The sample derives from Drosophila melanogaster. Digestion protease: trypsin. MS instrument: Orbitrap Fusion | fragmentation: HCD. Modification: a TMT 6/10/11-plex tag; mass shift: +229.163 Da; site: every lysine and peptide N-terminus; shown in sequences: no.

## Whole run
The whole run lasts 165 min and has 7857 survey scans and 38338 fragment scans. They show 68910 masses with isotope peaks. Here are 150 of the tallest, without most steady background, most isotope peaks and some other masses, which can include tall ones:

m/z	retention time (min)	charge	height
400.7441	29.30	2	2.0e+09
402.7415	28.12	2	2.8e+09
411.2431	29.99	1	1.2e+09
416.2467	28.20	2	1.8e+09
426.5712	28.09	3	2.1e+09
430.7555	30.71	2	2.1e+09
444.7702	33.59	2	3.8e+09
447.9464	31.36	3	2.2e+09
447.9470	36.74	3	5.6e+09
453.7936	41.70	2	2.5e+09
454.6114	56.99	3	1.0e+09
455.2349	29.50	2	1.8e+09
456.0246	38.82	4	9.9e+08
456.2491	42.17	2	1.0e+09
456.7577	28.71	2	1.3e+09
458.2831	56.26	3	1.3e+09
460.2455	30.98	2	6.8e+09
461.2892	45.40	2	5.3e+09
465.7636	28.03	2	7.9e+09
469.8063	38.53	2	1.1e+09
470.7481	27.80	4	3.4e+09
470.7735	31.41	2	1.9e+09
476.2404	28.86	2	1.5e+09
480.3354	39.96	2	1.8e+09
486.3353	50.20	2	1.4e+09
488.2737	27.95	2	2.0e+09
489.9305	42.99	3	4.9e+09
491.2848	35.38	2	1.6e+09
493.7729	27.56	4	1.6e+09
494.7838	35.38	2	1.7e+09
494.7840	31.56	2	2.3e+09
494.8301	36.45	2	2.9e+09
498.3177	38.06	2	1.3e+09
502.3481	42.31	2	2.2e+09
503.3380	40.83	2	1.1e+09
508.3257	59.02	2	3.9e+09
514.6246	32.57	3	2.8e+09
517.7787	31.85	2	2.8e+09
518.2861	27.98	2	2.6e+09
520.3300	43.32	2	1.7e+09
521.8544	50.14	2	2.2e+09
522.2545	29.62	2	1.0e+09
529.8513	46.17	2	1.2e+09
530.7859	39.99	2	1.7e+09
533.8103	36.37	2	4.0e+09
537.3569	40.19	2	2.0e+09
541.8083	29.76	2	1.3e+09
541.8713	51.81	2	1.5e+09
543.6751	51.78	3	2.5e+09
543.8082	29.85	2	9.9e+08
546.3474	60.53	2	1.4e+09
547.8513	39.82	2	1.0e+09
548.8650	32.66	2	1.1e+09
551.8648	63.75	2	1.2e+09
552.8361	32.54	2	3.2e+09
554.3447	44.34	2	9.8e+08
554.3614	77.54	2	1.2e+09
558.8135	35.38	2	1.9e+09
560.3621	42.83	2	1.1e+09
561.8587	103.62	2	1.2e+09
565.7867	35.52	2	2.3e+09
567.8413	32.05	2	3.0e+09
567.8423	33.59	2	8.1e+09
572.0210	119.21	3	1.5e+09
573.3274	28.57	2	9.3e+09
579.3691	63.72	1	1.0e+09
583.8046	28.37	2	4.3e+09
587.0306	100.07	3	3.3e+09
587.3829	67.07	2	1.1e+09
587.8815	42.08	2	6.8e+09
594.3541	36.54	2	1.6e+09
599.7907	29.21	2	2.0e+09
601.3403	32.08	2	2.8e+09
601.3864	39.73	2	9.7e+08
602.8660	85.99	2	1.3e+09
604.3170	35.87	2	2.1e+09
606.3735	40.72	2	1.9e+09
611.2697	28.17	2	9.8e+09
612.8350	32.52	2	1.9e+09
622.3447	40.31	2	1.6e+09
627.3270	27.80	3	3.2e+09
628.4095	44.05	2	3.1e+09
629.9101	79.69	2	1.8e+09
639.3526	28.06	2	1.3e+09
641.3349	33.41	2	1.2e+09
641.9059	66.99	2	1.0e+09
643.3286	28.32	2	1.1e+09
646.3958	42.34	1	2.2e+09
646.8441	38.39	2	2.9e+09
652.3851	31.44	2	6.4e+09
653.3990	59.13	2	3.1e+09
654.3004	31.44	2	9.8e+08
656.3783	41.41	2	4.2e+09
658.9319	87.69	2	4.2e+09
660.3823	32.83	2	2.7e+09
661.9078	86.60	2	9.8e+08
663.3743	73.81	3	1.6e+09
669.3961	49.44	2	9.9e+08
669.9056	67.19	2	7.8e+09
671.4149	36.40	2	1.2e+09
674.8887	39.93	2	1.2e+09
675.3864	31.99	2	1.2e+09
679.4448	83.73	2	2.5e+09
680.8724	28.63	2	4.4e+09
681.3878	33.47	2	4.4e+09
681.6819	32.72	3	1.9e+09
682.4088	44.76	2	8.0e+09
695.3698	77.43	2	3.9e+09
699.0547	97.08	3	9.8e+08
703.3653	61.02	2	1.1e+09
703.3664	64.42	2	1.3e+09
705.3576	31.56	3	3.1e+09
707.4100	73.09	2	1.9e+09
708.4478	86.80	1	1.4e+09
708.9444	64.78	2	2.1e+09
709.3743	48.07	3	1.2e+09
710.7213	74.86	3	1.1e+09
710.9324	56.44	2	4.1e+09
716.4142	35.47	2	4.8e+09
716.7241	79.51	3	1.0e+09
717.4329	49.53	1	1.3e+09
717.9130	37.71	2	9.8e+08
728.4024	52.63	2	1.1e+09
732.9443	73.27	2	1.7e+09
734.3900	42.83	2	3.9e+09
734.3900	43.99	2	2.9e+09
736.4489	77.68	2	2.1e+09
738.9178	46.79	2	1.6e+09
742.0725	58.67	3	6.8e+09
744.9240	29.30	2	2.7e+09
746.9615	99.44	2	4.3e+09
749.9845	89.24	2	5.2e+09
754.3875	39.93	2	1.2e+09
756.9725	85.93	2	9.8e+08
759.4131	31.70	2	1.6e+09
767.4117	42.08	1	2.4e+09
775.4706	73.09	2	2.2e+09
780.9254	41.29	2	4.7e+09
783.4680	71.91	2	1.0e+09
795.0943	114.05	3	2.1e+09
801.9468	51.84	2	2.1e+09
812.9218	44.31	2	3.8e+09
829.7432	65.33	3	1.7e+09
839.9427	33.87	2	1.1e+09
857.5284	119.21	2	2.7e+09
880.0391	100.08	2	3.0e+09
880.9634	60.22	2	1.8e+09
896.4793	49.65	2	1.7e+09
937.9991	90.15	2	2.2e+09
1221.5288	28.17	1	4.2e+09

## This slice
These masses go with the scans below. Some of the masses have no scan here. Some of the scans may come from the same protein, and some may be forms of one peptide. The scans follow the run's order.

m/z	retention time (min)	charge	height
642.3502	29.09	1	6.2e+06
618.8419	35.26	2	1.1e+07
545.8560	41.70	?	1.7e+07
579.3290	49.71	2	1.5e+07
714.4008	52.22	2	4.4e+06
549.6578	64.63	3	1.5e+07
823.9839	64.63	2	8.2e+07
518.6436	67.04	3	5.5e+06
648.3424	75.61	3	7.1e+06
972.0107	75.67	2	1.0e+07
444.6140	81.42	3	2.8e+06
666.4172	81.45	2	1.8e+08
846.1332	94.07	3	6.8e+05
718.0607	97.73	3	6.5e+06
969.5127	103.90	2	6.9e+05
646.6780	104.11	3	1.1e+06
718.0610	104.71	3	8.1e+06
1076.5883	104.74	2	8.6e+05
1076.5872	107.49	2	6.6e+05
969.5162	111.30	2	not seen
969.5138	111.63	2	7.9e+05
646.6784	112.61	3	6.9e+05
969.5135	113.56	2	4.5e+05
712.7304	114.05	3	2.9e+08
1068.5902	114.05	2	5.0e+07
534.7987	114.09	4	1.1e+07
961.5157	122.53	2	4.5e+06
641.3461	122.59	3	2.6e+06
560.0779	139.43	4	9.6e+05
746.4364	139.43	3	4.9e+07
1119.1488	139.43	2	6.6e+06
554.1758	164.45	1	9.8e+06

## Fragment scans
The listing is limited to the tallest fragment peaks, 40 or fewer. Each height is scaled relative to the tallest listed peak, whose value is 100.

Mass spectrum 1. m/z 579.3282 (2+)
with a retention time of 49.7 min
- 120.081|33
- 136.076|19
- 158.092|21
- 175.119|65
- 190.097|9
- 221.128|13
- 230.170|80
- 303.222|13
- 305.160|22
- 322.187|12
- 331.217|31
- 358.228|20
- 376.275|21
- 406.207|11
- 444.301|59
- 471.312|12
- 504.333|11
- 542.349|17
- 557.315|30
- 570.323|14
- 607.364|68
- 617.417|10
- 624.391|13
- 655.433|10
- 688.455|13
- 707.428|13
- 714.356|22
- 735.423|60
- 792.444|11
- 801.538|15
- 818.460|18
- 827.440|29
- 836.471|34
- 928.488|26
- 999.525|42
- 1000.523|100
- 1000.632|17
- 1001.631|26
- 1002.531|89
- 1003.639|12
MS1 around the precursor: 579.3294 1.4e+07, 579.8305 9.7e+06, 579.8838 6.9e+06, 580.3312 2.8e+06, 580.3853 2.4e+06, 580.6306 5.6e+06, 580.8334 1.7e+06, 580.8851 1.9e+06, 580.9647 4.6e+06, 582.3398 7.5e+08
Fragment ions:
175.12  y1 +R
322.19  y2 +F
714.36  y5 +YQT
827.44  y6 +L
331.22  b1 +T
444.30  b2 +L
607.36  b3 +Y
735.42  b4 +Q
836.47  b5 +T
158.09  y1-NH3
305.16  y2-NH3
406.21  y3-NH3
818.46  b5-H2O
303.22  a1
707.43  a4
570.32  prec-H2O^2
120.08  imm. F
136.08  imm. Y
230.17  whole tag
Best candidate: TLYQTFR
Est. probability: 99%
From: Long-chain-fatty-acid--CoA ligase (ACSL1, Q9VVT8)

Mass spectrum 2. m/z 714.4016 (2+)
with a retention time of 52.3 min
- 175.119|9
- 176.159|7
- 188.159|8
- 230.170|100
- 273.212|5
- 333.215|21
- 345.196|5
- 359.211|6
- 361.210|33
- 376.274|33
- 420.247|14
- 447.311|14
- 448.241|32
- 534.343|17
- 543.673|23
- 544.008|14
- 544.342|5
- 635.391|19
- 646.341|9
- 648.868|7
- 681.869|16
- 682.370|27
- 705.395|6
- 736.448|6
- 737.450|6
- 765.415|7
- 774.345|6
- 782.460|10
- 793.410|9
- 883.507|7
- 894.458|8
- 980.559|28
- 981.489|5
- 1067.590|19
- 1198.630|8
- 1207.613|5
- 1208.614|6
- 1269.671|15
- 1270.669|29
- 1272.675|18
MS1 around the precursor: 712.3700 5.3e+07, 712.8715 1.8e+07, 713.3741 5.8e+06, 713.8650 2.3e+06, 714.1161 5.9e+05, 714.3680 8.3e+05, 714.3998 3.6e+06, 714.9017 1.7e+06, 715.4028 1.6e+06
Fragment ions:
376.27  y1 +K
447.31  y2 +A
534.34  y3 +S
635.39  y4 +T
782.46  y5 +F
883.51  y6 +T
980.56  y7 +P
1067.59  y8 +S
361.21  b1 +M
448.24  b2 +S
646.34  b4 +PT
793.41  b5 +F
894.46  b6 +T
981.49  b7 +S
333.22  a1
420.25  a2
765.42  a5
705.40  prec-H2O^2
230.17  whole tag
Best candidate: MSPTFTSAK
Est. probability: 99%
From: Cytochrome P450 6a22 (Cyp6a22, Q9V769)

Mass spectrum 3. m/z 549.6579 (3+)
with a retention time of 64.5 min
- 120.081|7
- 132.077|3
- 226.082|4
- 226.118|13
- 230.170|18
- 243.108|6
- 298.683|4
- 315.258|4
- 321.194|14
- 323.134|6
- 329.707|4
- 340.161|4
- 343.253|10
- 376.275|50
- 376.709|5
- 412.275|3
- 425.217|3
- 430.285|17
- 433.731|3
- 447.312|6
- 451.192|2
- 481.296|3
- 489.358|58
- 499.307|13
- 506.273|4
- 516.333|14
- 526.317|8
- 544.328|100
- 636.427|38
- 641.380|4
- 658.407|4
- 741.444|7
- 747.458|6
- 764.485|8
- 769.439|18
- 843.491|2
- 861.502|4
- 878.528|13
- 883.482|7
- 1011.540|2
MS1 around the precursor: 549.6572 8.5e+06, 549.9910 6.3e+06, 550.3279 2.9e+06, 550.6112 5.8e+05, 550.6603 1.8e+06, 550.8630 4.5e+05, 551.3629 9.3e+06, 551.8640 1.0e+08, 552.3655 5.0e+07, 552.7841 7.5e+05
Fragment ions:
376.28  y1 +K
489.36  y2 +L
636.43  y3 +F
764.49  y4 +Q
878.53  y5 +N
343.25  b1 +L
430.29  b2 +S
544.33  b3 +N
641.38  b4 +P
769.44  b5 +Q
883.48  b6 +N
1011.54  b7 +Q
747.46  y4-NH3
861.50  y5-NH3
412.28  b2-H2O
526.32  b3-H2O
315.26  a1
516.33  a3
741.44  a5
226.12  internal PQ
243.11  internal QN
340.16  internal NPQ
120.08  imm. F
230.17  whole tag
Best candidate: LSNPQNQFLK
Est. probability: 99%
From: Chitinase-like protein Idgf2 (Idgf2, Q9V3D4)

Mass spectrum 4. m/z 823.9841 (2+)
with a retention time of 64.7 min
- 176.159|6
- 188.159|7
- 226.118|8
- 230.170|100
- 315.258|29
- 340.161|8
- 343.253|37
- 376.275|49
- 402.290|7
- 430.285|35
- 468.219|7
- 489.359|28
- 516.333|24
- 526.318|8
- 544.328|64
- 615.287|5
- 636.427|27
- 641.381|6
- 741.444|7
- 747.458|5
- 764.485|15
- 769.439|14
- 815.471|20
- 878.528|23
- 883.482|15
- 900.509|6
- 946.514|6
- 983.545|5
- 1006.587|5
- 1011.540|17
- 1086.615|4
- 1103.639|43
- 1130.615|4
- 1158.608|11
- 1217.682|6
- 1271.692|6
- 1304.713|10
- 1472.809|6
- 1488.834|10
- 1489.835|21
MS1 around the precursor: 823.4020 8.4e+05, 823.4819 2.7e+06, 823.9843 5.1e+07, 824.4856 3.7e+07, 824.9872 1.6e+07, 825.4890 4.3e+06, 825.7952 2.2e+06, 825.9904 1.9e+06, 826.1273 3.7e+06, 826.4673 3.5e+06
The same neutral mass as scan 3, in a different charge state and at about the same time. Recurring here: that scan's b5, b6, b7, y1, y2, y3, y4 and y5.
Fragment ions:
376.28  y1 +K
489.36  y2 +L
636.43  y3 +F
764.49  y4 +Q
878.53  y5 +N
1006.59  y6 +Q
1103.64  y7 +P
1217.68  y8 +N
1304.71  y9 +S
343.25  b1 +L
430.29  b2 +S
544.33  b3 +N
641.38  b4 +P
769.44  b5 +Q
883.48  b6 +N
1011.54  b7 +Q
1158.61  b8 +F
1271.69  b9 +L
747.46  y4-NH3
1086.62  y7-NH3
526.32  b3-H2O
315.26  a1
402.29  a2
516.33  a3
741.44  a5
983.55  a7
1130.62  a8
815.47  prec-NH3^2
226.12  internal PQ
340.16  internal NPQ
468.22  internal PQNQ
615.29  internal PQNQF
230.17  whole tag
Best candidate: LSNPQNQFLK
Est. probability: 99%
From: Chitinase-like protein Idgf2 (Idgf2, Q9V3D4)

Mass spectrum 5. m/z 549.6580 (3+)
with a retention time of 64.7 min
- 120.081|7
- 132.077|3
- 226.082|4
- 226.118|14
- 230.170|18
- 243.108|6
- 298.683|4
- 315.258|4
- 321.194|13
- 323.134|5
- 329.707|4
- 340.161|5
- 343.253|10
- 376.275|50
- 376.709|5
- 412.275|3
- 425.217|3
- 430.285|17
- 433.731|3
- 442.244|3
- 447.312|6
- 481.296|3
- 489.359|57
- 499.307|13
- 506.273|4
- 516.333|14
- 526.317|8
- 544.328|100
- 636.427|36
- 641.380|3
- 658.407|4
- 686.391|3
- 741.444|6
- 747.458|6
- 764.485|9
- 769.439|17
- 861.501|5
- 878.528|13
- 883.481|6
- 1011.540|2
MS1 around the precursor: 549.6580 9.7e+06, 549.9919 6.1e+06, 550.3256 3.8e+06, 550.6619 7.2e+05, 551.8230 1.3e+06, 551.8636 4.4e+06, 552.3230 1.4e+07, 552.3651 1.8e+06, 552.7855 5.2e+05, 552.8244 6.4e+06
The same precursor as scan 3 and at about the same time. The peaks in common include that scan's b5, b6, b7, y1, y2, y3, y4 and y5.
Fragment ions:
376.28  y1 +K
489.36  y2 +L
636.43  y3 +F
764.49  y4 +Q
878.53  y5 +N
343.25  b1 +L
430.29  b2 +S
544.33  b3 +N
641.38  b4 +P
769.44  b5 +Q
883.48  b6 +N
1011.54  b7 +Q
747.46  y4-NH3
861.50  y5-NH3
412.28  b2-H2O
526.32  b3-H2O
315.26  a1
516.33  a3
741.44  a5
226.12  internal PQ
243.11  internal QN
340.16  internal NPQ
120.08  imm. F
230.17  whole tag
Best candidate: LSNPQNQFLK
Est. probability: 99%
From: Chitinase-like protein Idgf2 (Idgf2, Q9V3D4)

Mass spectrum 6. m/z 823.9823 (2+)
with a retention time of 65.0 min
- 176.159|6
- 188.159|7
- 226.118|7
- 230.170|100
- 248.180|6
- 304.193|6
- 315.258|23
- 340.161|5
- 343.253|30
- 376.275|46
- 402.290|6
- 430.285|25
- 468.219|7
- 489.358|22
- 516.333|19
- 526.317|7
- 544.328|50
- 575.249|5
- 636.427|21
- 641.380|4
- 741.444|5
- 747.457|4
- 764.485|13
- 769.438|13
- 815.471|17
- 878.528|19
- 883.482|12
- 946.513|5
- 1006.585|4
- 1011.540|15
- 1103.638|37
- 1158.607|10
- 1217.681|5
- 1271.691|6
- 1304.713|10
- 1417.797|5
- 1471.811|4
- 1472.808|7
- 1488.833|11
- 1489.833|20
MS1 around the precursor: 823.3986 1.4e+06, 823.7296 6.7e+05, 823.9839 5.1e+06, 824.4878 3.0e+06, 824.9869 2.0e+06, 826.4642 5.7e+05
The same neutral mass as scan 3, in a different charge state. The peaks in common include that scan's b5, b6, b7, y1, y2, y3, y4 and y5.
Fragment ions:
376.28  y1 +K
489.36  y2 +L
636.43  y3 +F
764.49  y4 +Q
878.53  y5 +N
1006.59  y6 +Q
1103.64  y7 +P
1217.68  y8 +N
1304.71  y9 +S
343.25  b1 +L
430.29  b2 +S
544.33  b3 +N
641.38  b4 +P
769.44  b5 +Q
883.48  b6 +N
1011.54  b7 +Q
1158.61  b8 +F
1271.69  b9 +L
747.46  y4-NH3
526.32  b3-H2O
315.26  a1
402.29  a2
516.33  a3
741.44  a5
815.47  prec-NH3^2
226.12  internal PQ
340.16  internal NPQ
468.22  internal PQNQ
230.17  whole tag
Best candidate: LSNPQNQFLK
Est. probability: 99%
From: Chitinase-like protein Idgf2 (Idgf2, Q9V3D4)

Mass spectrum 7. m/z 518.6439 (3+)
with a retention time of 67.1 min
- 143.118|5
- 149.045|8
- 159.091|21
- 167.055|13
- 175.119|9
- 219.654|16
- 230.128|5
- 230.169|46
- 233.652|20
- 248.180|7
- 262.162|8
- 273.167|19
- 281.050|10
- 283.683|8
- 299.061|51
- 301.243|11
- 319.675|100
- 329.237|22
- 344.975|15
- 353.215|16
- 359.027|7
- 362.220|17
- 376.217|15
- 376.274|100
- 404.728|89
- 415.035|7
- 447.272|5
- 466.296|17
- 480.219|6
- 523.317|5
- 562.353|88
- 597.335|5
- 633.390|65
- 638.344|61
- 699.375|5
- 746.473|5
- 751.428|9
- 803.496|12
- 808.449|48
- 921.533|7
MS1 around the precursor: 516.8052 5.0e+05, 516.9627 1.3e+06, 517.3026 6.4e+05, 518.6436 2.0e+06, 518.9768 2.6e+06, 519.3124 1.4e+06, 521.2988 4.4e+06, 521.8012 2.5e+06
Fragment ions:
376.27  y1 +K
562.35  y2 +W
633.39  y3 +A
746.47  y4 +L
803.50  y5 +G
329.24  b1 +V
466.30  b2 +H
233.65  b2^2
523.32  b3 +G
262.16  b3^2
638.34  b4 +D
319.68  b4^2
751.43  b5 +L
376.22  b5^2
808.45  b6 +G
404.73  b6^2
921.53  b7 +L
273.17  y2-NH3^2
301.24  a1
159.09  imm. W
230.17  whole tag
Best candidate: VHGDLGLAWK
Est. probability: 99%
From: Chitinase-like protein Idgf2 (Idgf2, Q9V3D4)

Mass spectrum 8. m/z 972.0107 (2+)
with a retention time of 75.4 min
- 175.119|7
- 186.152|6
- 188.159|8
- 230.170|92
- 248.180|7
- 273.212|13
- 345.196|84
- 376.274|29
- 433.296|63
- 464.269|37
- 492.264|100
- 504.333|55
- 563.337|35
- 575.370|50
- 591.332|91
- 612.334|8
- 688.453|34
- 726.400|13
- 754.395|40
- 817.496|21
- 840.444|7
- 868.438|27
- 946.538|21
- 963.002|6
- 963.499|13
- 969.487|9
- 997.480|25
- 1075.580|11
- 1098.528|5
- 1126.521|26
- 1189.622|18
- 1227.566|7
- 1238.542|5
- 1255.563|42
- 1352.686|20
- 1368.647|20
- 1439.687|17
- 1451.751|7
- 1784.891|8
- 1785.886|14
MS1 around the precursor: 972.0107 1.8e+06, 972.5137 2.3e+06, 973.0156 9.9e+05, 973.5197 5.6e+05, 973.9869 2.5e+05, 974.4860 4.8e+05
Fragment ions:
376.27  y1 +K
433.30  y2 +G
504.33  y3 +A
575.37  y4 +A
688.45  y5 +L
817.50  y6 +E
946.54  y7 +E
1075.58  y8 +E
1189.62  y9 +N
1352.69  y10 +Y
1451.75  y11 +V
345.20  b1 +D
492.26  b2 +F
591.33  b3 +V
754.40  b4 +Y
868.44  b5 +N
997.48  b6 +E
1126.52  b7 +E
1255.56  b8 +E
1368.65  b9 +L
1439.69  b10 +A
1238.54  b8-NH3
464.27  a2
563.34  a3
726.40  a4
840.44  a5
969.49  a6
1098.53  a7
1227.57  a8
963.00  prec-H2O^2
963.50  prec-NH3^2
230.17  whole tag
Best candidate: DFVYNEEELAAGK
Est. probability: 99%
From: V-type proton ATPase subunit C (Vha44, Q9V7N5)

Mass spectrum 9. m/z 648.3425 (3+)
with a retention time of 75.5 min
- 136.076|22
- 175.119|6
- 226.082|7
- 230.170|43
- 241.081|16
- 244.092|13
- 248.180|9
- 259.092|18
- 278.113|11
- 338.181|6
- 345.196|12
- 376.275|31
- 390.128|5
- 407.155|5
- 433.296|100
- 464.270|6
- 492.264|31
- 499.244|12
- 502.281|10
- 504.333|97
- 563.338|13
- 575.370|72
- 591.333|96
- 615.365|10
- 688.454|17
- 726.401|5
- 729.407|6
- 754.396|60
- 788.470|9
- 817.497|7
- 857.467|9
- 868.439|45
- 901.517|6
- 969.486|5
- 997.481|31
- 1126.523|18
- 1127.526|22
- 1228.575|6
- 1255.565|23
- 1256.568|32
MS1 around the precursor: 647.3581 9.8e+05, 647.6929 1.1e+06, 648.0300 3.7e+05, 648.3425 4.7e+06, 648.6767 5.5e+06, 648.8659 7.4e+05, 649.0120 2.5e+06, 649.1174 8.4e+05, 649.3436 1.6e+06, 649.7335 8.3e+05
Same neutral mass as scan 8, at another charge and at about the same time. The peaks in common include that scan's b7, b8, y1, y2, y3, y4, y5 and y6.
Fragment ions:
376.28  y1 +K
433.30  y2 +G
504.33  y3 +A
575.37  y4 +A
688.45  y5 +L
817.50  y6 +E
345.20  b1 +D
492.26  b2 +F
591.33  b3 +V
754.40  b4 +Y
868.44  b5 +N
997.48  b6 +E
1126.52  b7 +E
1255.57  b8 +E
464.27  a2
563.34  a3
726.40  a4
969.49  a6
226.08  internal NE-H2O
241.08  internal EE-H2O
244.09  internal NE
259.09  internal EE
278.11  internal YN
407.16  internal YNE
136.08  imm. Y
230.17  whole tag
1127.53  b7 13C
1256.57  b8 13C
Best candidate: DFVYNEEELAAGK
Est. probability: 99%
From: V-type proton ATPase subunit C (Vha44, Q9V7N5)

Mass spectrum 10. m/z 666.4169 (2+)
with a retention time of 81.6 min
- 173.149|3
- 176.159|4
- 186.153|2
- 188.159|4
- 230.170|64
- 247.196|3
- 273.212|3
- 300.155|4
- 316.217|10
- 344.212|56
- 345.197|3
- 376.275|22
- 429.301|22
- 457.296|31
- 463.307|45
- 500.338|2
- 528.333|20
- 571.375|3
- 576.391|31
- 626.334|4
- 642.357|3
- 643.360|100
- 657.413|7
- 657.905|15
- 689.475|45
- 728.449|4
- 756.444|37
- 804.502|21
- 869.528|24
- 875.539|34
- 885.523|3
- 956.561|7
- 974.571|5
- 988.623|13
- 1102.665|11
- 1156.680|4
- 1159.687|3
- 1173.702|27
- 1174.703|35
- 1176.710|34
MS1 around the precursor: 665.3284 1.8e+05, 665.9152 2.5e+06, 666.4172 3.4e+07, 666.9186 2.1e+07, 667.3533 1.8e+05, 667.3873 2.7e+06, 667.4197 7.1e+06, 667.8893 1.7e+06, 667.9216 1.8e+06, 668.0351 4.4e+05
Fragment ions:
376.28  y1 +K
463.31  y2 +S
576.39  y3 +I
689.48  y4 +I
804.50  y5 +D
875.54  y6 +A
988.62  y7 +I
344.21  b1 +N
457.30  b2 +I
528.33  b3 +A
643.36  b4 +D
756.44  b5 +I
869.53  b6 +I
956.56  b7 +S
626.33  b4-NH3
316.22  a1
429.30  a2
500.34  a3
728.45  a5
657.41  prec-H2O^2
657.91  prec-NH3^2
300.16  internal IAD
230.17  whole tag
Best candidate: NIADIISK
Est. probability: 99%
From: V-type proton ATPase subunit C (Vha44, Q9V7N5)

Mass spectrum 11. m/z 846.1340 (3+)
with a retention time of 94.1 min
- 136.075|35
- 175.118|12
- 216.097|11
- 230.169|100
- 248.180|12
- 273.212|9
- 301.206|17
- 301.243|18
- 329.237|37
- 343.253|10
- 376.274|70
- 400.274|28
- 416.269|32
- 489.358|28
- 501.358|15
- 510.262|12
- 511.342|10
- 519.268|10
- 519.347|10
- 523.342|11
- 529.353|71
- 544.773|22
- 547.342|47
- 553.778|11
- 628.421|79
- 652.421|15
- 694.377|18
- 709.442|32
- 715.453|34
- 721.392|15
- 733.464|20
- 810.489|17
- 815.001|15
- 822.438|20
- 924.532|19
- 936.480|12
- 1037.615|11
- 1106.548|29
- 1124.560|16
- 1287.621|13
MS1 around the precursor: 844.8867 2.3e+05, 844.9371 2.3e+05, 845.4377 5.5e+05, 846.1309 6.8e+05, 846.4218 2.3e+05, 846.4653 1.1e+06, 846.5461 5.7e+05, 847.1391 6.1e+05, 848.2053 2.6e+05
Fragment ions:
376.27  y1 +K
489.36  y2 +L
652.42  y3 +Y
709.44  y4 +G
810.49  y5 +T
924.53  y6 +N
1037.62  y7 +L
721.39  b5
822.44  b6 +T
936.48  b7 +N
1124.56  b9 +TS
1287.62  b10 +Y
1106.55  b9-H2O
136.08  imm. Y
230.17  whole tag
Best candidate: TTTSTTNTSYIVLNTGYLK
Est. probability: 99%
From: LD04844p (Dmel\CG1572, Q9VYX8)

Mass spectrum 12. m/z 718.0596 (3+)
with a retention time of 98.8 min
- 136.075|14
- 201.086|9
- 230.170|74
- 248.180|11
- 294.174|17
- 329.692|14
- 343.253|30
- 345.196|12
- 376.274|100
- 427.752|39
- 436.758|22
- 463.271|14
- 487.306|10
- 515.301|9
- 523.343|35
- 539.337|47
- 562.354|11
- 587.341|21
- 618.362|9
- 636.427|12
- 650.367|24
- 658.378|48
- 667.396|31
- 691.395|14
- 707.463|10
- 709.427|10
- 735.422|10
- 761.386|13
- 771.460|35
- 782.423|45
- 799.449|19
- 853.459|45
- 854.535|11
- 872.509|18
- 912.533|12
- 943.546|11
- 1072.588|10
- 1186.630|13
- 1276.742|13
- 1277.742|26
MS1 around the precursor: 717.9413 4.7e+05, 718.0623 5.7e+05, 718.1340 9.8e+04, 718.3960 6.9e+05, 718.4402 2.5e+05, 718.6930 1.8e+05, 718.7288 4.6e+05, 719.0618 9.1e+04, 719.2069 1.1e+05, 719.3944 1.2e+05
Fragment ions:
376.27  y1 +K
539.34  y2 +Y
667.40  y3 +Q
782.42  y4 +D
853.46  y5 +A
343.25  b1 +L
587.34  b3 +PM[Oxidation]
658.38  b4 +A
771.46  b5 +L
872.51  b6 +T
943.55  b7 +A
1072.59  b8 +E
1186.63  b9 +N
650.37  y3-NH3
523.34  b3-CH4SO
707.46  b5-CH4SO
201.09  internal AE
136.08  imm. Y
230.17  whole tag
Best candidate: LPM[Oxidation]ALTAENLADQYK
Est. probability: 99%
From: HL08109p (Acaa, Q9VL70)

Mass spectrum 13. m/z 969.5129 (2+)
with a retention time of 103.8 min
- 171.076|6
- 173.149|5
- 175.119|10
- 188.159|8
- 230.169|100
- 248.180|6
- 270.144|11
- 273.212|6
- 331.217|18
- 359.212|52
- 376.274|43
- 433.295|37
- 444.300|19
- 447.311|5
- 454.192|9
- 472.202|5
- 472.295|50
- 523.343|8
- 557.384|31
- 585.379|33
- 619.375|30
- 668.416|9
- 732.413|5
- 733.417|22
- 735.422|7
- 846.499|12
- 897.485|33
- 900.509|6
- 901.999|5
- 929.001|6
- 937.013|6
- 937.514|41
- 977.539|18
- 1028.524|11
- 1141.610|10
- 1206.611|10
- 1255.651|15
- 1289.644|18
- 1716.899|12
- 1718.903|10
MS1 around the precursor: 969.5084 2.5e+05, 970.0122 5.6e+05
Fragment ions:
376.27  y1 +K
433.30  y2 +G
619.38  y3 +W
733.42  y4 +N
846.50  y5 +L
977.54  y6 +M
1206.61  y8 +ND
359.21  b1 +E
472.30  b2 +L
585.38  b3 +I
732.41  b4 +M[Oxidation]
1289.64  y9-CH4SO
668.42  b4-CH4SO
897.49  b6-CH4SO
1028.52  b7-CH4SO
1141.61  b8-CH4SO
1255.65  b9-CH4SO
331.22  a1
444.30  a2
557.38  a3
937.51  prec-CH4SO^2
230.17  whole tag
Best candidate: ELIM[Oxidation]NDMLNWGK
Est. probability: 99%
From: Long-chain-fatty-acid--CoA ligase (ACSL1, Q9VVT8)

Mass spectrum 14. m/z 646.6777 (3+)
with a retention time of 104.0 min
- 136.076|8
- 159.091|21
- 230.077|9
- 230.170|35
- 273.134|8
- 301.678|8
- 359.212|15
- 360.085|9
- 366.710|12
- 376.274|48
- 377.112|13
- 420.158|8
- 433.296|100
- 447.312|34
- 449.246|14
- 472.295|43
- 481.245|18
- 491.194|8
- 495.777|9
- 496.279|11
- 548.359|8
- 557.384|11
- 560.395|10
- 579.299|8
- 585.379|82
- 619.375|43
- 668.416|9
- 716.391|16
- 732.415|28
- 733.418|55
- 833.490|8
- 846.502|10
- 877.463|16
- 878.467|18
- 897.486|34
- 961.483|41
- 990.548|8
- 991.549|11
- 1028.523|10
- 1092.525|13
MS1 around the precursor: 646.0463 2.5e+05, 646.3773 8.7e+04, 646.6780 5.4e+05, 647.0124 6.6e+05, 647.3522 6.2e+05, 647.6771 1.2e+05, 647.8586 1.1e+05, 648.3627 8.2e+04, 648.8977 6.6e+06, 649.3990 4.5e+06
Same neutral mass as scan 13, in a different charge state and at about the same time. Shared peaks include scan 13's b2, b3, b4, y1, y2, y3, y4 and y5.
Fragment ions:
376.27  y1 +K
433.30  y2 +G
619.38  y3 +W
733.42  y4 +N
846.50  y5 +L
359.21  b1 +E
472.30  b2 +L
585.38  b3 +I
732.42  b4 +M[Oxidation]
961.48  b6 +ND
1092.53  b7 +M
301.68  y3-NH3^2
716.39  y4-NH3
668.42  b4-CH4SO
897.49  b6-CH4SO
1028.52  b7-CH4SO
557.38  a3
230.08  internal ND
377.11  internal M[Oxidation]ND
159.09  imm. W
230.17  whole tag
Best candidate: ELIM[Oxidation]NDMLNWGK
Est. probability: 99%
From: Long-chain-fatty-acid--CoA ligase (ACSL1, Q9VVT8)

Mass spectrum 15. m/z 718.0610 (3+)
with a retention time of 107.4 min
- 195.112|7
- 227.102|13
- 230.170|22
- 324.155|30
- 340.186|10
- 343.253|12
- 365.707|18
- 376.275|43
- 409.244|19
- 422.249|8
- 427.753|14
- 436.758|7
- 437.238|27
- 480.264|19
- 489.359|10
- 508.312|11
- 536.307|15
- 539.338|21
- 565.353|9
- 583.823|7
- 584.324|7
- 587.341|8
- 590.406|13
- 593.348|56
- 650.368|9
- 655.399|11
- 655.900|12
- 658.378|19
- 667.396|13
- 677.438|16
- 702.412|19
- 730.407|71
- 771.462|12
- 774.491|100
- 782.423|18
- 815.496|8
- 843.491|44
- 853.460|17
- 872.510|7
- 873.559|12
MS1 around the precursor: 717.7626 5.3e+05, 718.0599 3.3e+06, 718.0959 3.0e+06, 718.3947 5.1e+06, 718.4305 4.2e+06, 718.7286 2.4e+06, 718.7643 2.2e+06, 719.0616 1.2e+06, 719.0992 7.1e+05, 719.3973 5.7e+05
The same precursor as scan 12, but 9 min later. Shared peaks include that scan's b4, b5, b6, y1, y2, y3, y4 and y5.
Fragment ions:
376.28  y1 +K
539.34  y2 +Y
667.40  y3 +Q
782.42  y4 +D
853.46  y5 +A
343.25  b1 +L
587.34  b3 +PM[Oxidation]
658.38  b4 +A
771.46  b5 +L
872.51  b6 +T
650.37  y3-NH3
230.17  whole tag
Best candidate: LPM[Oxidation]ALTAENLADQYK
Est. probability: 99%
From: HL08109p (Acaa, Q9VL70)
Another precursor seems to contribute: SYLHLPPEIVPSTLK, charge 3, m/z 718.10; its peaks: b2 480.26, y2 489.36, y3 590.41, b3 593.35, y4 677.44, b4 730.41, y5 774.49, b5 843.49, y6 873.56

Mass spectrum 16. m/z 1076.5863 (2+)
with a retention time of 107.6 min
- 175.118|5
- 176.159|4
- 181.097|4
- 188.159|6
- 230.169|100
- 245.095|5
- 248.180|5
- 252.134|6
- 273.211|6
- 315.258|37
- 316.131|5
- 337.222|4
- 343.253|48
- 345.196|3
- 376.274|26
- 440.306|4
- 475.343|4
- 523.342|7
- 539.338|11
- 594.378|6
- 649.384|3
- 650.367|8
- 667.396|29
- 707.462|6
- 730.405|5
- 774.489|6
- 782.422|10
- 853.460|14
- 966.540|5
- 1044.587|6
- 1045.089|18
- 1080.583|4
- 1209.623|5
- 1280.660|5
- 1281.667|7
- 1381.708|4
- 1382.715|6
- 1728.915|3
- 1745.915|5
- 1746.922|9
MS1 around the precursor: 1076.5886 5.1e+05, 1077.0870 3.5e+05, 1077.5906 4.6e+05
The same neutral mass as scan 12, at another charge, but 9 min later. Recurring here: that scan's b1, y1, y2, y3, y4 and y5.
Fragment ions:
376.27  y1 +K
539.34  y2 +Y
667.40  y3 +Q
782.42  y4 +D
853.46  y5 +A
966.54  y6 +L
1080.58  y7 +N
1209.62  y8 +E
1280.66  y9 +A
1381.71  y10 +T
343.25  b1 +L
440.31  b2 +P
649.38  y3-H2O
650.37  y3-NH3
1745.92  y14-CH4SO
523.34  b3-CH4SO
594.38  b4-CH4SO
707.46  b5-CH4SO
315.26  a1
1044.59  prec-CH4SO^2
245.10  internal PM[Oxidation]
316.13  internal PM[Oxidation]A
230.17  whole tag
1281.67  y9 13C
1382.72  y10 13C
1746.92  y14-CH4SO 13C
Best candidate: LPM[Oxidation]ALTAENLADQYK
Est. probability: 99%
From: HL08109p (Acaa, Q9VL70)

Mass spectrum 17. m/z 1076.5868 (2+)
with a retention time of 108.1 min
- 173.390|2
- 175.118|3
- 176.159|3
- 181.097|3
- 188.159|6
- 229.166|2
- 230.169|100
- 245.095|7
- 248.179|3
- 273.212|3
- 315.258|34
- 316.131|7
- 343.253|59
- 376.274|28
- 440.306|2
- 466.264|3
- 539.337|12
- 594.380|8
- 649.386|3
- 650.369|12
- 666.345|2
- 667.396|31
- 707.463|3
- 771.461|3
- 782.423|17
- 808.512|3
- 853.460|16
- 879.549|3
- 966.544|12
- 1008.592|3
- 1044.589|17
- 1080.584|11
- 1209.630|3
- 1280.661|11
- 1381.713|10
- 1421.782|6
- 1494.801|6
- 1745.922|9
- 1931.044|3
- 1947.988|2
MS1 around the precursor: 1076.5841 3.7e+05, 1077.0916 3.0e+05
Same precursor as scan 16 and at about the same time. Shared peaks include scan 16's y3, y4, y5, y6, y7, y8, y9 and y10.
Fragment ions:
376.27  y1 +K
539.34  y2 +Y
667.40  y3 +Q
782.42  y4 +D
853.46  y5 +A
966.54  y6 +L
1080.58  y7 +N
1209.63  y8 +E
1280.66  y9 +A
1381.71  y10 +T
1494.80  y11 +L
343.25  b1 +L
440.31  b2 +P
771.46  b5 +M[Oxidation]AL
649.39  y3-H2O
650.37  y3-NH3
1745.92  y14-CH4SO
594.38  b4-CH4SO
707.46  b5-CH4SO
808.51  b6-CH4SO
879.55  b7-CH4SO
1008.59  b8-CH4SO
1421.78  b12-CH4SO
315.26  a1
1044.59  prec-CH4SO^2
245.10  internal PM[Oxidation]
316.13  internal PM[Oxidation]A
230.17  whole tag
Best candidate: LPM[Oxidation]ALTAENLADQYK
Est. probability: 99%
From: HL08109p (Acaa, Q9VL70)

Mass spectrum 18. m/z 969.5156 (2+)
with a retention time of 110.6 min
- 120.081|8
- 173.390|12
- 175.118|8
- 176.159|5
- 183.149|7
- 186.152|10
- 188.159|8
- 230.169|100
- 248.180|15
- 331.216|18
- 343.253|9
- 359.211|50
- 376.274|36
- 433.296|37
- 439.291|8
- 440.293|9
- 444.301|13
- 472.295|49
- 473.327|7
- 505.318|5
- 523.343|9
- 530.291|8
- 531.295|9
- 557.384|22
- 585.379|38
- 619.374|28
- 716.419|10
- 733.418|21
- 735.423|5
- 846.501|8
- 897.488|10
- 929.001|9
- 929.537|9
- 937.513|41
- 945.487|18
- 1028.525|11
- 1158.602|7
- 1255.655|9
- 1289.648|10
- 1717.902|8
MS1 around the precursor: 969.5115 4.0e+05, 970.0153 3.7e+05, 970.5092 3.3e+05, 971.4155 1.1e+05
Same neutral mass as scan 14, at another charge, but 7 min later. A modification may sit on another residue here, which would move the fragments between the two sites. The peaks in common include scan 14's b1, b2, b3, y1, y2, y3, y4 and y5.
Fragment ions:
376.27  y1 +K
433.30  y2 +G
619.37  y3 +W
733.42  y4 +N
846.50  y5 +L
359.21  b1 +E
472.30  b2 +L
585.38  b3 +I
716.42  b4 +M
945.49  b6 +ND
929.54  y6-CH4SO
1158.60  y8-CH4SO
1289.65  y9-CH4SO
1028.53  b7-CH4SO
1255.66  b9-CH4SO
331.22  a1
444.30  a2
557.38  a3
937.51  prec-CH4SO^2
230.17  whole tag
Best candidate: ELIMNDM[Oxidation]LNWGK
Est. probability: 99%
From: Long-chain-fatty-acid--CoA ligase (ACSL1, Q9VVT8)

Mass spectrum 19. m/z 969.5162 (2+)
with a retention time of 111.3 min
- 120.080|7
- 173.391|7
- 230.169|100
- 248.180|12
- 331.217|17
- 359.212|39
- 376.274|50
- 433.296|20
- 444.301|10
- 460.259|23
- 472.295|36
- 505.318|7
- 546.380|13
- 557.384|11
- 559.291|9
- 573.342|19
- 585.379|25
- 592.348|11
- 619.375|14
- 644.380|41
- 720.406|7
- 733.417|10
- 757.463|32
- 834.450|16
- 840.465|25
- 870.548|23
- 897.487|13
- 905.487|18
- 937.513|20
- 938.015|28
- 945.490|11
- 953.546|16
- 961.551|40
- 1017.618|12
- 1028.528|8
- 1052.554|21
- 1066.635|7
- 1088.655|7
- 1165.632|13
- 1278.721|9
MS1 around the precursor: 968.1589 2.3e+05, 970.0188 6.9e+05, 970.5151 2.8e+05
Same precursor as scan 18. Shared peaks include that scan's b1, b2, b3, b6, y1, y2, y3 and y4.
Fragment ions:
376.27  y1 +K
433.30  y2 +G
619.38  y3 +W
733.42  y4 +N
359.21  b1 +E
472.30  b2 +L
585.38  b3 +I
945.49  b6 +MND
1028.53  b7-CH4SO
331.22  a1
444.30  a2
557.38  a3
937.51  prec-CH4SO^2
230.17  whole tag
938.02  prec-CH4SO^2 13C
Best candidate: ELIMNDM[Oxidation]LNWGK
Est. probability: 98%
From: Long-chain-fatty-acid--CoA ligase (ACSL1, Q9VVT8)

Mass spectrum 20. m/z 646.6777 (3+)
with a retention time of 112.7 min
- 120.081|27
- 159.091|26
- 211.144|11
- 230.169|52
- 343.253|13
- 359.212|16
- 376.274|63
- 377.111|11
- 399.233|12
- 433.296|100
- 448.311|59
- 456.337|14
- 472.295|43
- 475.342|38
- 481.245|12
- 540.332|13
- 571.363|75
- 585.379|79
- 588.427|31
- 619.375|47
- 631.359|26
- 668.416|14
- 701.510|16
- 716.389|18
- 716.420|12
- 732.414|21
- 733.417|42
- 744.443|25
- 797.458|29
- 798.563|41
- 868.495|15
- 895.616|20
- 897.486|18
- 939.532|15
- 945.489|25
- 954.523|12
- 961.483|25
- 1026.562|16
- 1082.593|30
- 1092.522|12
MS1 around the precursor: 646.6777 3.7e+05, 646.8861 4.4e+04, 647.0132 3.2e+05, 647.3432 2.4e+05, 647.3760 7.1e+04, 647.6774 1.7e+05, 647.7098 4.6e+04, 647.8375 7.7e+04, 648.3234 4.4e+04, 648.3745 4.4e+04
Same precursor as scan 14, but 9 min later. The peaks in common include that scan's b3, b4, b6, b7, y1, y2, y3 and y4.
Fragment ions:
376.27  y1 +K
433.30  y2 +G
619.38  y3 +W
733.42  y4 +N
359.21  b1 +E
472.30  b2 +L
585.38  b3 +I
732.41  b4 +M[Oxidation]
961.48  b6 +ND
1092.52  b7 +M
716.39  y4-NH3
668.42  b4-CH4SO
897.49  b6-CH4SO
377.11  internal M[Oxidation]ND
159.09  imm. W
230.17  whole tag
Best candidate: ELIM[Oxidation]NDMLNWGK
Est. probability: 90%
Alternatives: ELIMNDM[Oxidation]LNWGK [5%]
From: Long-chain-fatty-acid--CoA ligase (ACSL1, Q9VVT8)

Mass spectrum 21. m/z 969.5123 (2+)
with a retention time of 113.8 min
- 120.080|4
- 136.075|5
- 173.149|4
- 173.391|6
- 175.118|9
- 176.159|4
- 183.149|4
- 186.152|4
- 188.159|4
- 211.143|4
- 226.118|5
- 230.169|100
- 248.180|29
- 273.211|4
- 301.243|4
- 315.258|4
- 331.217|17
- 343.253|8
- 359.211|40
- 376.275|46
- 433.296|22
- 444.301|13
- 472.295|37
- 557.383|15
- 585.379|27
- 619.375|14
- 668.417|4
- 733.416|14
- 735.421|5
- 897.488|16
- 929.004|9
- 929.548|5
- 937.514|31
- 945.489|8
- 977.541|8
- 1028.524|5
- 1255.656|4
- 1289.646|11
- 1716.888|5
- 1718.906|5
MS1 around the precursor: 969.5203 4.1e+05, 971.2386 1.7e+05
Same precursor as scan 13, but 10 min later. A modification may sit on another residue here, which would move the fragments between the two sites. Recurring here: scan 13's b1, b2, b3, y1, y2, y3 and y4.
Fragment ions:
376.28  y1 +K
433.30  y2 +G
619.38  y3 +W
733.42  y4 +N
359.21  b1 +E
472.30  b2 +L
585.38  b3 +I
945.49  b6 +MND
1289.65  y9-CH4SO
1028.52  b7-CH4SO
1255.66  b9-CH4SO
331.22  a1
444.30  a2
557.38  a3
937.51  prec-CH4SO^2
230.17  whole tag
Best candidate: ELIMNDM[Oxidation]LNWGK
Est. probability: 60%
Alternatives: ELIM[Oxidation]NDMLNWGK [40%]
From: Long-chain-fatty-acid--CoA ligase (ACSL1, Q9VVT8)

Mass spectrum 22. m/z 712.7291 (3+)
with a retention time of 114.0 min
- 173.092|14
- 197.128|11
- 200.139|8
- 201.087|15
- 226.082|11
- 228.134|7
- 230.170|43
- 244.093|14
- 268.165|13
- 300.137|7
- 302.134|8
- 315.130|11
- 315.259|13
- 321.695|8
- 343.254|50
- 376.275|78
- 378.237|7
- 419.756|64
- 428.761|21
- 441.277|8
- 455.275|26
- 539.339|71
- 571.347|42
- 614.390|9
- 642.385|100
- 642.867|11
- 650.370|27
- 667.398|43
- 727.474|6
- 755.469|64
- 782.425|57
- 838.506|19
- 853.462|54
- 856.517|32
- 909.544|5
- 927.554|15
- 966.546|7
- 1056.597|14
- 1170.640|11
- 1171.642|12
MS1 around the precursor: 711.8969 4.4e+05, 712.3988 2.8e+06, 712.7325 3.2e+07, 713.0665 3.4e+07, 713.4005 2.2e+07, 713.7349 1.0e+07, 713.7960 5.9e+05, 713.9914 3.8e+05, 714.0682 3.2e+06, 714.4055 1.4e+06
Compared with scan 12, the neutral mass is about 15.99 Da lighter. Shared peaks include that scan's b1, y1, y2, y3, y4 and y5. Shifted by that mass: that scan's b3 to 571.35, b4 to 642.39, b5 to 755.47, b6 to 856.52, b7 to 927.55.
Fragment ions:
376.28  y1 +K
539.34  y2 +Y
667.40  y3 +Q
782.43  y4 +D
853.46  y5 +A
966.55  y6 +L
343.25  b1 +L
571.35  b3 +PM
642.39  b4 +A
755.47  b5 +L
856.52  b6 +T
927.55  b7 +A
1056.60  b8 +E
1170.64  b9 +N
650.37  y3-NH3
838.51  b6-H2O
909.54  b7-H2O
315.26  a1
614.39  a4
727.47  a5
173.09  internal TA
200.14  internal NL-CO
201.09  internal AE
226.08  internal EN-H2O
228.13  internal NL
244.09  internal EN
300.14  internal PMA
302.13  internal TAE
315.13  internal AEN
230.17  whole tag
1171.64  b9 13C
Best candidate: LPMALTAENLADQYK
Est. probability: 99%
From: HL08109p (Acaa, Q9VL70)

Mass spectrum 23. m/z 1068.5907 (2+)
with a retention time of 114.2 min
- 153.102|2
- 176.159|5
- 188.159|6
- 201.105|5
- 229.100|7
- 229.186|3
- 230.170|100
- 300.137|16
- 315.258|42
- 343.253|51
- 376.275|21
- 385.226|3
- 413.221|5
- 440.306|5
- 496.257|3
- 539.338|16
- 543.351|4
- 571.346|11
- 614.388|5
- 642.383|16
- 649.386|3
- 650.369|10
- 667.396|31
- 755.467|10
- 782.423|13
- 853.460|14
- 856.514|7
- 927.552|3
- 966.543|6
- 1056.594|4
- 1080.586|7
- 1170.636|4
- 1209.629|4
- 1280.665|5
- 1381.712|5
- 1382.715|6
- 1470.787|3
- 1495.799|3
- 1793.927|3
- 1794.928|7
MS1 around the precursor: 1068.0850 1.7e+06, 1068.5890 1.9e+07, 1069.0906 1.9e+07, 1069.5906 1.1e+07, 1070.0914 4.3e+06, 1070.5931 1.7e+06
The same neutral mass as scan 22, at another charge and at about the same time. Recurring here: scan 22's b8, b9, y1, y2, y3, y4, y5 and y6.
Fragment ions:
376.28  y1 +K
539.34  y2 +Y
667.40  y3 +Q
782.42  y4 +D
853.46  y5 +A
966.54  y6 +L
1080.59  y7 +N
1209.63  y8 +E
1280.67  y9 +A
1381.71  y10 +T
1793.93  y14
343.25  b1 +L
440.31  b2 +P
571.35  b3 +M
642.38  b4 +A
755.47  b5 +L
856.51  b6 +T
927.55  b7 +A
1056.59  b8 +E
1170.64  b9 +N
649.39  y3-H2O
650.37  y3-NH3
315.26  a1
543.35  a3
614.39  a4
201.11  internal PM-CO
229.10  internal PM
300.14  internal PMA
413.22  internal PMAL
230.17  whole tag
1382.72  y10 13C
Best candidate: LPMALTAENLADQYK
Est. probability: 99%
From: HL08109p (Acaa, Q9VL70)

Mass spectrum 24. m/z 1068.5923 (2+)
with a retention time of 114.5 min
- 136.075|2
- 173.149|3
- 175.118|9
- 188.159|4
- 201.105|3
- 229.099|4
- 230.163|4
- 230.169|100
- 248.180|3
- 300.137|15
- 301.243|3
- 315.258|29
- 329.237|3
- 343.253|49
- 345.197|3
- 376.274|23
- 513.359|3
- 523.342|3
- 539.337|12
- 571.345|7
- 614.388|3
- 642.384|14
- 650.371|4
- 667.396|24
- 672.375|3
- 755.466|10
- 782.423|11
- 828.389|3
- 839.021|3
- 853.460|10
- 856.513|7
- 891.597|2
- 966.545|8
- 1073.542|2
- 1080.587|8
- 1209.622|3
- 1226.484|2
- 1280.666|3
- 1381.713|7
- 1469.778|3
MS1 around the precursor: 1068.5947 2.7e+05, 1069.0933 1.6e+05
Same precursor as scan 23 and at about the same time. Shared peaks include scan 23's y3, y4, y5, y6, y7, y8, y9 and y10.
Fragment ions:
376.27  y1 +K
539.34  y2 +Y
667.40  y3 +Q
782.42  y4 +D
853.46  y5 +A
966.55  y6 +L
1080.59  y7 +N
1209.62  y8 +E
1280.67  y9 +A
1381.71  y10 +T
343.25  b1 +L
571.35  b3 +PM
642.38  b4 +A
755.47  b5 +L
856.51  b6 +T
1469.78  b12
650.37  y3-NH3
315.26  a1
614.39  a4
201.11  internal PM-CO
229.10  internal PM
300.14  internal PMA
136.08  imm. Y
230.17  whole tag
Best candidate: LPMALTAENLADQYK
Est. probability: 99%
From: HL08109p (Acaa, Q9VL70)

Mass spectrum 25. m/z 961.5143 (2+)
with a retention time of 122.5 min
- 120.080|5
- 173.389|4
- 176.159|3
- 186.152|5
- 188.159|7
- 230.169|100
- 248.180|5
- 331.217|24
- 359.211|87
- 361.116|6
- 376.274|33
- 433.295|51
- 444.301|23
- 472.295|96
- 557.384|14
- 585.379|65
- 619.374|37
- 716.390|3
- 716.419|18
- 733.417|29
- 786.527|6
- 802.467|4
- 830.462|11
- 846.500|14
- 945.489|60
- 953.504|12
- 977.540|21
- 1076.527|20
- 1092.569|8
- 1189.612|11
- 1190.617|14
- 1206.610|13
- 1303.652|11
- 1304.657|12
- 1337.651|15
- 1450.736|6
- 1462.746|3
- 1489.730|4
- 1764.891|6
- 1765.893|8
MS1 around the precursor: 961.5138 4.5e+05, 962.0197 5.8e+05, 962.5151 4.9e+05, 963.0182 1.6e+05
Compared with scan 13, the neutral mass is about 16.00 Da lighter. Recurring here: scan 13's b3, y1, y2, y3, y4, y5, y6 and y8. Shifted by that mass: that scan's b4 to 716.42.
Fragment ions:
376.27  y1 +K
433.30  y2 +G
619.37  y3 +W
733.42  y4 +N
846.50  y5 +L
977.54  y6 +M
1092.57  y7 +D
1206.61  y8 +N
1337.65  y9 +M
1450.74  y10 +I
359.21  b1 +E
472.30  b2 +L
585.38  b3 +I
716.42  b4 +M
830.46  b5 +N
945.49  b6 +D
1076.53  b7 +M
1189.61  b8 +L
1303.65  b9 +N
1489.73  b10 +W
716.39  y4-NH3
331.22  a1
444.30  a2
557.38  a3
802.47  a5
361.12  internal MND
230.17  whole tag
1190.62  b8 13C
1304.66  b9 13C
Best candidate: ELIMNDMLNWGK
Est. probability: 99%
From: Long-chain-fatty-acid--CoA ligase (ACSL1, Q9VVT8)

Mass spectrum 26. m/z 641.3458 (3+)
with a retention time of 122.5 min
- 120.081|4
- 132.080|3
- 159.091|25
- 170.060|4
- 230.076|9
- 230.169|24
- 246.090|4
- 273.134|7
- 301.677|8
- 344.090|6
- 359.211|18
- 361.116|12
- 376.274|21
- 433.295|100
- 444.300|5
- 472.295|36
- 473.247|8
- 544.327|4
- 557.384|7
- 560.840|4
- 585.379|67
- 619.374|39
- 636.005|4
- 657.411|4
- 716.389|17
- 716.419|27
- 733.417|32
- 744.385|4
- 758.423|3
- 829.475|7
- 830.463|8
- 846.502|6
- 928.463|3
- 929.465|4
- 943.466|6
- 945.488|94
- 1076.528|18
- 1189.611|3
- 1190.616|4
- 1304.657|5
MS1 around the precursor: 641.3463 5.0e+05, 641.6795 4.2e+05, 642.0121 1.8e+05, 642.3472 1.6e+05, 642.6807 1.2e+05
Same neutral mass as scan 25, in a different charge state and at about the same time. The peaks in common include scan 25's b6, b7, b8, y1, y2, y3, y4 and y5.
Fragment ions:
376.27  y1 +K
433.30  y2 +G
619.37  y3 +W
733.42  y4 +N
846.50  y5 +L
359.21  b1 +E
472.30  b2 +L
585.38  b3 +I
716.42  b4 +M
830.46  b5 +N
945.49  b6 +D
1076.53  b7 +M
1189.61  b8 +L
301.68  y3-NH3^2
716.39  y4-NH3
829.48  y5-NH3
928.46  b6-NH3
444.30  a2
557.38  a3
230.08  internal ND
246.09  internal MN
361.12  internal MND
159.09  imm. W
230.17  whole tag
929.47  b6-NH3 13C
1190.62  b8 13C
Best candidate: ELIMNDMLNWGK
Est. probability: 99%
From: Long-chain-fatty-acid--CoA ligase (ACSL1, Q9VVT8)

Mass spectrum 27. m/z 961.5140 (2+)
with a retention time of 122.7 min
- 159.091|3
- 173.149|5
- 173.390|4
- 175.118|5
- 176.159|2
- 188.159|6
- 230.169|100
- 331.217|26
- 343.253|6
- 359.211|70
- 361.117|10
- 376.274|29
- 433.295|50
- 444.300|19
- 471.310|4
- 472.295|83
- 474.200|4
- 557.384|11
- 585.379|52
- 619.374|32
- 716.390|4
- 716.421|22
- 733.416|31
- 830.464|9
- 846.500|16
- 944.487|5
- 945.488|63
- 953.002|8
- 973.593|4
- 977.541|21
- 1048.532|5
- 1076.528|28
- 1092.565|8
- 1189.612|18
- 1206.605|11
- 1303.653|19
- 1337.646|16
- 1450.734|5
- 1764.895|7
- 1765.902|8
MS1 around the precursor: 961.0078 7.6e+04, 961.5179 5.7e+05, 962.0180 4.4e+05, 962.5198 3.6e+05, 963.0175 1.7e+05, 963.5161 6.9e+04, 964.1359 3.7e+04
Same precursor as scan 25 and at about the same time. Shared peaks include that scan's y3, y4, y5, y6, y7, y8, y9 and y10.
Fragment ions:
376.27  y1 +K
433.30  y2 +G
619.37  y3 +W
733.42  y4 +N
846.50  y5 +L
977.54  y6 +M
1092.57  y7 +D
1206.61  y8 +N
1337.65  y9 +M
1450.73  y10 +I
359.21  b1 +E
472.30  b2 +L
585.38  b3 +I
716.42  b4 +M
830.46  b5 +N
945.49  b6 +D
1076.53  b7 +M
1189.61  b8 +L
1303.65  b9 +N
716.39  y4-NH3
331.22  a1
444.30  a2
557.38  a3
1048.53  a7
953.00  prec-NH3^2
361.12  internal MND
474.20  internal IMND
159.09  imm. W
230.17  whole tag
Best candidate: ELIMNDMLNWGK
Est. probability: 99%
From: Long-chain-fatty-acid--CoA ligase (ACSL1, Q9VVT8)

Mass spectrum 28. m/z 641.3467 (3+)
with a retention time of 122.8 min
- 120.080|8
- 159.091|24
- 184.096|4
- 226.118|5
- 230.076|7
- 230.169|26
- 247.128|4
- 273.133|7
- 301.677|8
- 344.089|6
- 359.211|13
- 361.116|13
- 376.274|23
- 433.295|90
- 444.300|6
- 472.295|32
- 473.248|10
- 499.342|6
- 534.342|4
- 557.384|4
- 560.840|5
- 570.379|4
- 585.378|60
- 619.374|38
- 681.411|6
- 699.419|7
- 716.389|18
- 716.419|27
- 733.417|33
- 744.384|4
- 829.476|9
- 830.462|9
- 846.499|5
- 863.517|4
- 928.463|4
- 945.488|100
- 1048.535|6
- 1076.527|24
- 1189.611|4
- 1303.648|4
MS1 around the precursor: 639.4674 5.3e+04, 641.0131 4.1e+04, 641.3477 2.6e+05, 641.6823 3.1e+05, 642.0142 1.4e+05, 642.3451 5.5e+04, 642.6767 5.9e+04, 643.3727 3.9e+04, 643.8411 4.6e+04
Same precursor as scan 26 and at about the same time. The peaks in common include that scan's b6, b7, b8, y1, y2, y3, y4 and y5.
Fragment ions:
376.27  y1 +K
433.30  y2 +G
619.37  y3 +W
733.42  y4 +N
846.50  y5 +L
359.21  b1 +E
472.30  b2 +L
585.38  b3 +I
716.42  b4 +M
830.46  b5 +N
945.49  b6 +D
1076.53  b7 +M
1189.61  b8 +L
1303.65  b9 +N
301.68  y3-NH3^2
716.39  y4-NH3
829.48  y5-NH3
928.46  b6-NH3
444.30  a2
557.38  a3
1048.54  a7
230.08  internal ND
361.12  internal MND
159.09  imm. W
230.17  whole tag
Best candidate: ELIMNDMLNWGK
Est. probability: 99%
From: Long-chain-fatty-acid--CoA ligase (ACSL1, Q9VVT8)

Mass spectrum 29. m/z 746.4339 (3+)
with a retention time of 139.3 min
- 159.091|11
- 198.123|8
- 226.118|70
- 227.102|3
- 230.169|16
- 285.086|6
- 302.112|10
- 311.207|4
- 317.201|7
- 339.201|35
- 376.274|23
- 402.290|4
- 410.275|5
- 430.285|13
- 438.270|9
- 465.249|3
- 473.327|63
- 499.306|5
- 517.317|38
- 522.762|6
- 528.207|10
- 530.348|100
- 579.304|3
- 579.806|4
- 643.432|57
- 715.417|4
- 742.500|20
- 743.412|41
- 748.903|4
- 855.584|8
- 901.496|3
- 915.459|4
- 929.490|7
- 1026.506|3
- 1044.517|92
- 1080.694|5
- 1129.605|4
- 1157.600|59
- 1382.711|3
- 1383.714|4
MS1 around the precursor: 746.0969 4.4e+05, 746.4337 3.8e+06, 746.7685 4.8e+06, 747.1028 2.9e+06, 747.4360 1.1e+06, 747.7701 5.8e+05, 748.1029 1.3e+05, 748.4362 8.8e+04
Fragment ions:
376.27  y1 +K
473.33  y2 +P
530.35  y3 +G
643.43  y4 +L
742.50  y5 +V
855.58  y6 +L
1080.69  y8 +PQ
317.20  b1 +S
430.29  b2 +I
517.32  b3 +S
743.41  b5 +PE
929.49  b6 +W
1044.52  b7 +D
1157.60  b8 +L
1382.71  b10 +PQ
499.31  b3-H2O
1026.51  b7-H2O
402.29  a2
715.42  a5
901.50  a6
1129.61  a8
198.12  internal PQ-CO
226.12  internal PQ
227.10  internal PE
302.11  internal WD
339.20  internal LPQ
438.27  internal PQLV
528.21  internal PEWD
159.09  imm. W
230.17  whole tag
1383.71  b10 13C
Best candidate: SISPEWDLPQLVLGPK
Est. probability: 99%
From: EG:103E12.2 protein (EG:103E12.2, Q9NF33)

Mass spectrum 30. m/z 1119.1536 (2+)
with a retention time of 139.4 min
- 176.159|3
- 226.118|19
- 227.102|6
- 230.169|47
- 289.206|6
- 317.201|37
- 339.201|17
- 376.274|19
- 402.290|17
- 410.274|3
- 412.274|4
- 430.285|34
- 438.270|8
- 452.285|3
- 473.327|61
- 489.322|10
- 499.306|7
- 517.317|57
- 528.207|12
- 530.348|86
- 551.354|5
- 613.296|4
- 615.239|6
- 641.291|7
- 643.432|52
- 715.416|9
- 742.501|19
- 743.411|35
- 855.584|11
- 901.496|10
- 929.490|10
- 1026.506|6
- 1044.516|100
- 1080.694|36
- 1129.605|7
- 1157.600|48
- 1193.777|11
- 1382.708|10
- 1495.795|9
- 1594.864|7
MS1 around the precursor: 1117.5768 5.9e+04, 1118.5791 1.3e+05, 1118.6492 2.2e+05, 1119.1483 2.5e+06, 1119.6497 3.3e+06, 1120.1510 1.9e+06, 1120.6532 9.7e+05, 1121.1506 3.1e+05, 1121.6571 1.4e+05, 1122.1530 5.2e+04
The same neutral mass as scan 29, in a different charge state and at about the same time. Shared peaks include scan 29's b10, y1, y2, y3, y4, y5, y6 and y8.
Fragment ions:
376.27  y1 +K
473.33  y2 +P
530.35  y3 +G
643.43  y4 +L
742.50  y5 +V
855.58  y6 +L
1080.69  y8 +PQ
1193.78  y9 +L
317.20  b1 +S
430.29  b2 +I
517.32  b3 +S
743.41  b5 +PE
929.49  b6 +W
1044.52  b7 +D
1157.60  b8 +L
1382.71  b10 +PQ
1495.80  b11 +L
1594.86  b12 +V
412.27  b2-H2O
499.31  b3-H2O
1026.51  b7-H2O
289.21  a1
402.29  a2
489.32  a3
715.42  a5
901.50  a6
1129.61  a8
226.12  internal PQ
227.10  internal PE
339.20  internal LPQ
438.27  internal PQLV
452.29  internal LPQL
528.21  internal PEWD
551.35  internal PQLVL
641.29  internal PEWDL
230.17  whole tag
Best candidate: SISPEWDLPQLVLGPK
Est. probability: 99%
From: EG:103E12.2 protein (EG:103E12.2, Q9NF33)

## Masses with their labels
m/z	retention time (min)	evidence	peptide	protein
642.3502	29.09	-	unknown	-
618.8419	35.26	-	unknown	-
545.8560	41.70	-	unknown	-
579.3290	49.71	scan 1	TLYQTFR	ACSL1
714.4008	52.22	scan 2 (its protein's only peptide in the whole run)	MSPTFTSAK	Cyp6a22 (rests on one peptide)
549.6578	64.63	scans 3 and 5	LSNPQNQFLK	Idgf2
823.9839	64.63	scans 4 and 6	LSNPQNQFLK	Idgf2
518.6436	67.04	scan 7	VHGDLGLAWK	Idgf2
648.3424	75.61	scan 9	DFVYNEEELAAGK	Vha44
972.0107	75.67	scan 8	DFVYNEEELAAGK	Vha44
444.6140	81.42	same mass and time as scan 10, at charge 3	NIADIISK	Vha44
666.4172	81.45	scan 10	NIADIISK	Vha44
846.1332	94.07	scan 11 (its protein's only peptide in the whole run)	TTTSTTNTSYIVLNTGYLK	LD04844p (Q9VYX8) (rests on one peptide)
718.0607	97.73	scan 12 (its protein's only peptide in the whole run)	LPM[Oxidation]ALTAENLADQYK	Acaa (rests on one peptide)
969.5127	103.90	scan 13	ELIM[Oxidation]NDMLNWGK	ACSL1
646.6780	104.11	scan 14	ELIM[Oxidation]NDMLNWGK	ACSL1
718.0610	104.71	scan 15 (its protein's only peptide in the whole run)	LPM[Oxidation]ALTAENLADQYK	Acaa (rests on one peptide)
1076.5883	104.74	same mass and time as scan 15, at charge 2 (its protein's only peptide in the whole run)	LPM[Oxidation]ALTAENLADQYK	Acaa (rests on one peptide)
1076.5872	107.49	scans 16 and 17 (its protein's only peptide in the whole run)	LPM[Oxidation]ALTAENLADQYK	Acaa (rests on one peptide)
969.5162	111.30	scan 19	ELIMNDM[Oxidation]LNWGK	ACSL1
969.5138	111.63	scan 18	ELIMNDM[Oxidation]LNWGK	ACSL1
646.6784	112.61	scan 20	ELIM[Oxidation]NDMLNWGK (site uncertain)	ACSL1
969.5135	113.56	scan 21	ELIMNDM[Oxidation]LNWGK (site uncertain)	ACSL1
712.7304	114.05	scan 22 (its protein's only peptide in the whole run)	LPMALTAENLADQYK	Acaa (rests on one peptide)
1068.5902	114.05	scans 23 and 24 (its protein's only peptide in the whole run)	LPMALTAENLADQYK	Acaa (rests on one peptide)
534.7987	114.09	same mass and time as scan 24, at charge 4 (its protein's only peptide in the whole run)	LPMALTAENLADQYK	Acaa (rests on one peptide)
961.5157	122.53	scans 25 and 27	ELIMNDMLNWGK	ACSL1
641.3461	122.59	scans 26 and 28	ELIMNDMLNWGK	ACSL1
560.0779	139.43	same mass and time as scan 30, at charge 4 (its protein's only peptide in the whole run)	SISPEWDLPQLVLGPK	EG:103E12.2 (rests on one peptide)
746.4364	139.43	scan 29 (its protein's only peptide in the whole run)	SISPEWDLPQLVLGPK	EG:103E12.2 (rests on one peptide)
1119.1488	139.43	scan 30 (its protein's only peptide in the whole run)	SISPEWDLPQLVLGPK	EG:103E12.2 (rests on one peptide)
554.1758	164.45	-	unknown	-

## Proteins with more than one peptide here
- Scans 1, 13, 14, 18, 19, 20, 21, 25, 26, 27 and 28: 2 peptides of Long-chain-fatty-acid--CoA ligase (ACSL1, Q9VVT8). These scans cover residues 103-109 and 639-650 of its 704 residues.
- Scans 3, 4, 5, 6 and 7: 2 peptides of Chitinase-like protein Idgf2 (Idgf2, Q9V3D4). These scans cover residues 161-170 and 345-354 of its 440 residues.
- Scans 8, 9 and 10: 2 peptides of V-type proton ATPase subunit C (Vha44, Q9V7N5). These scans cover residues 569-576 and 699-711 of its 836 residues.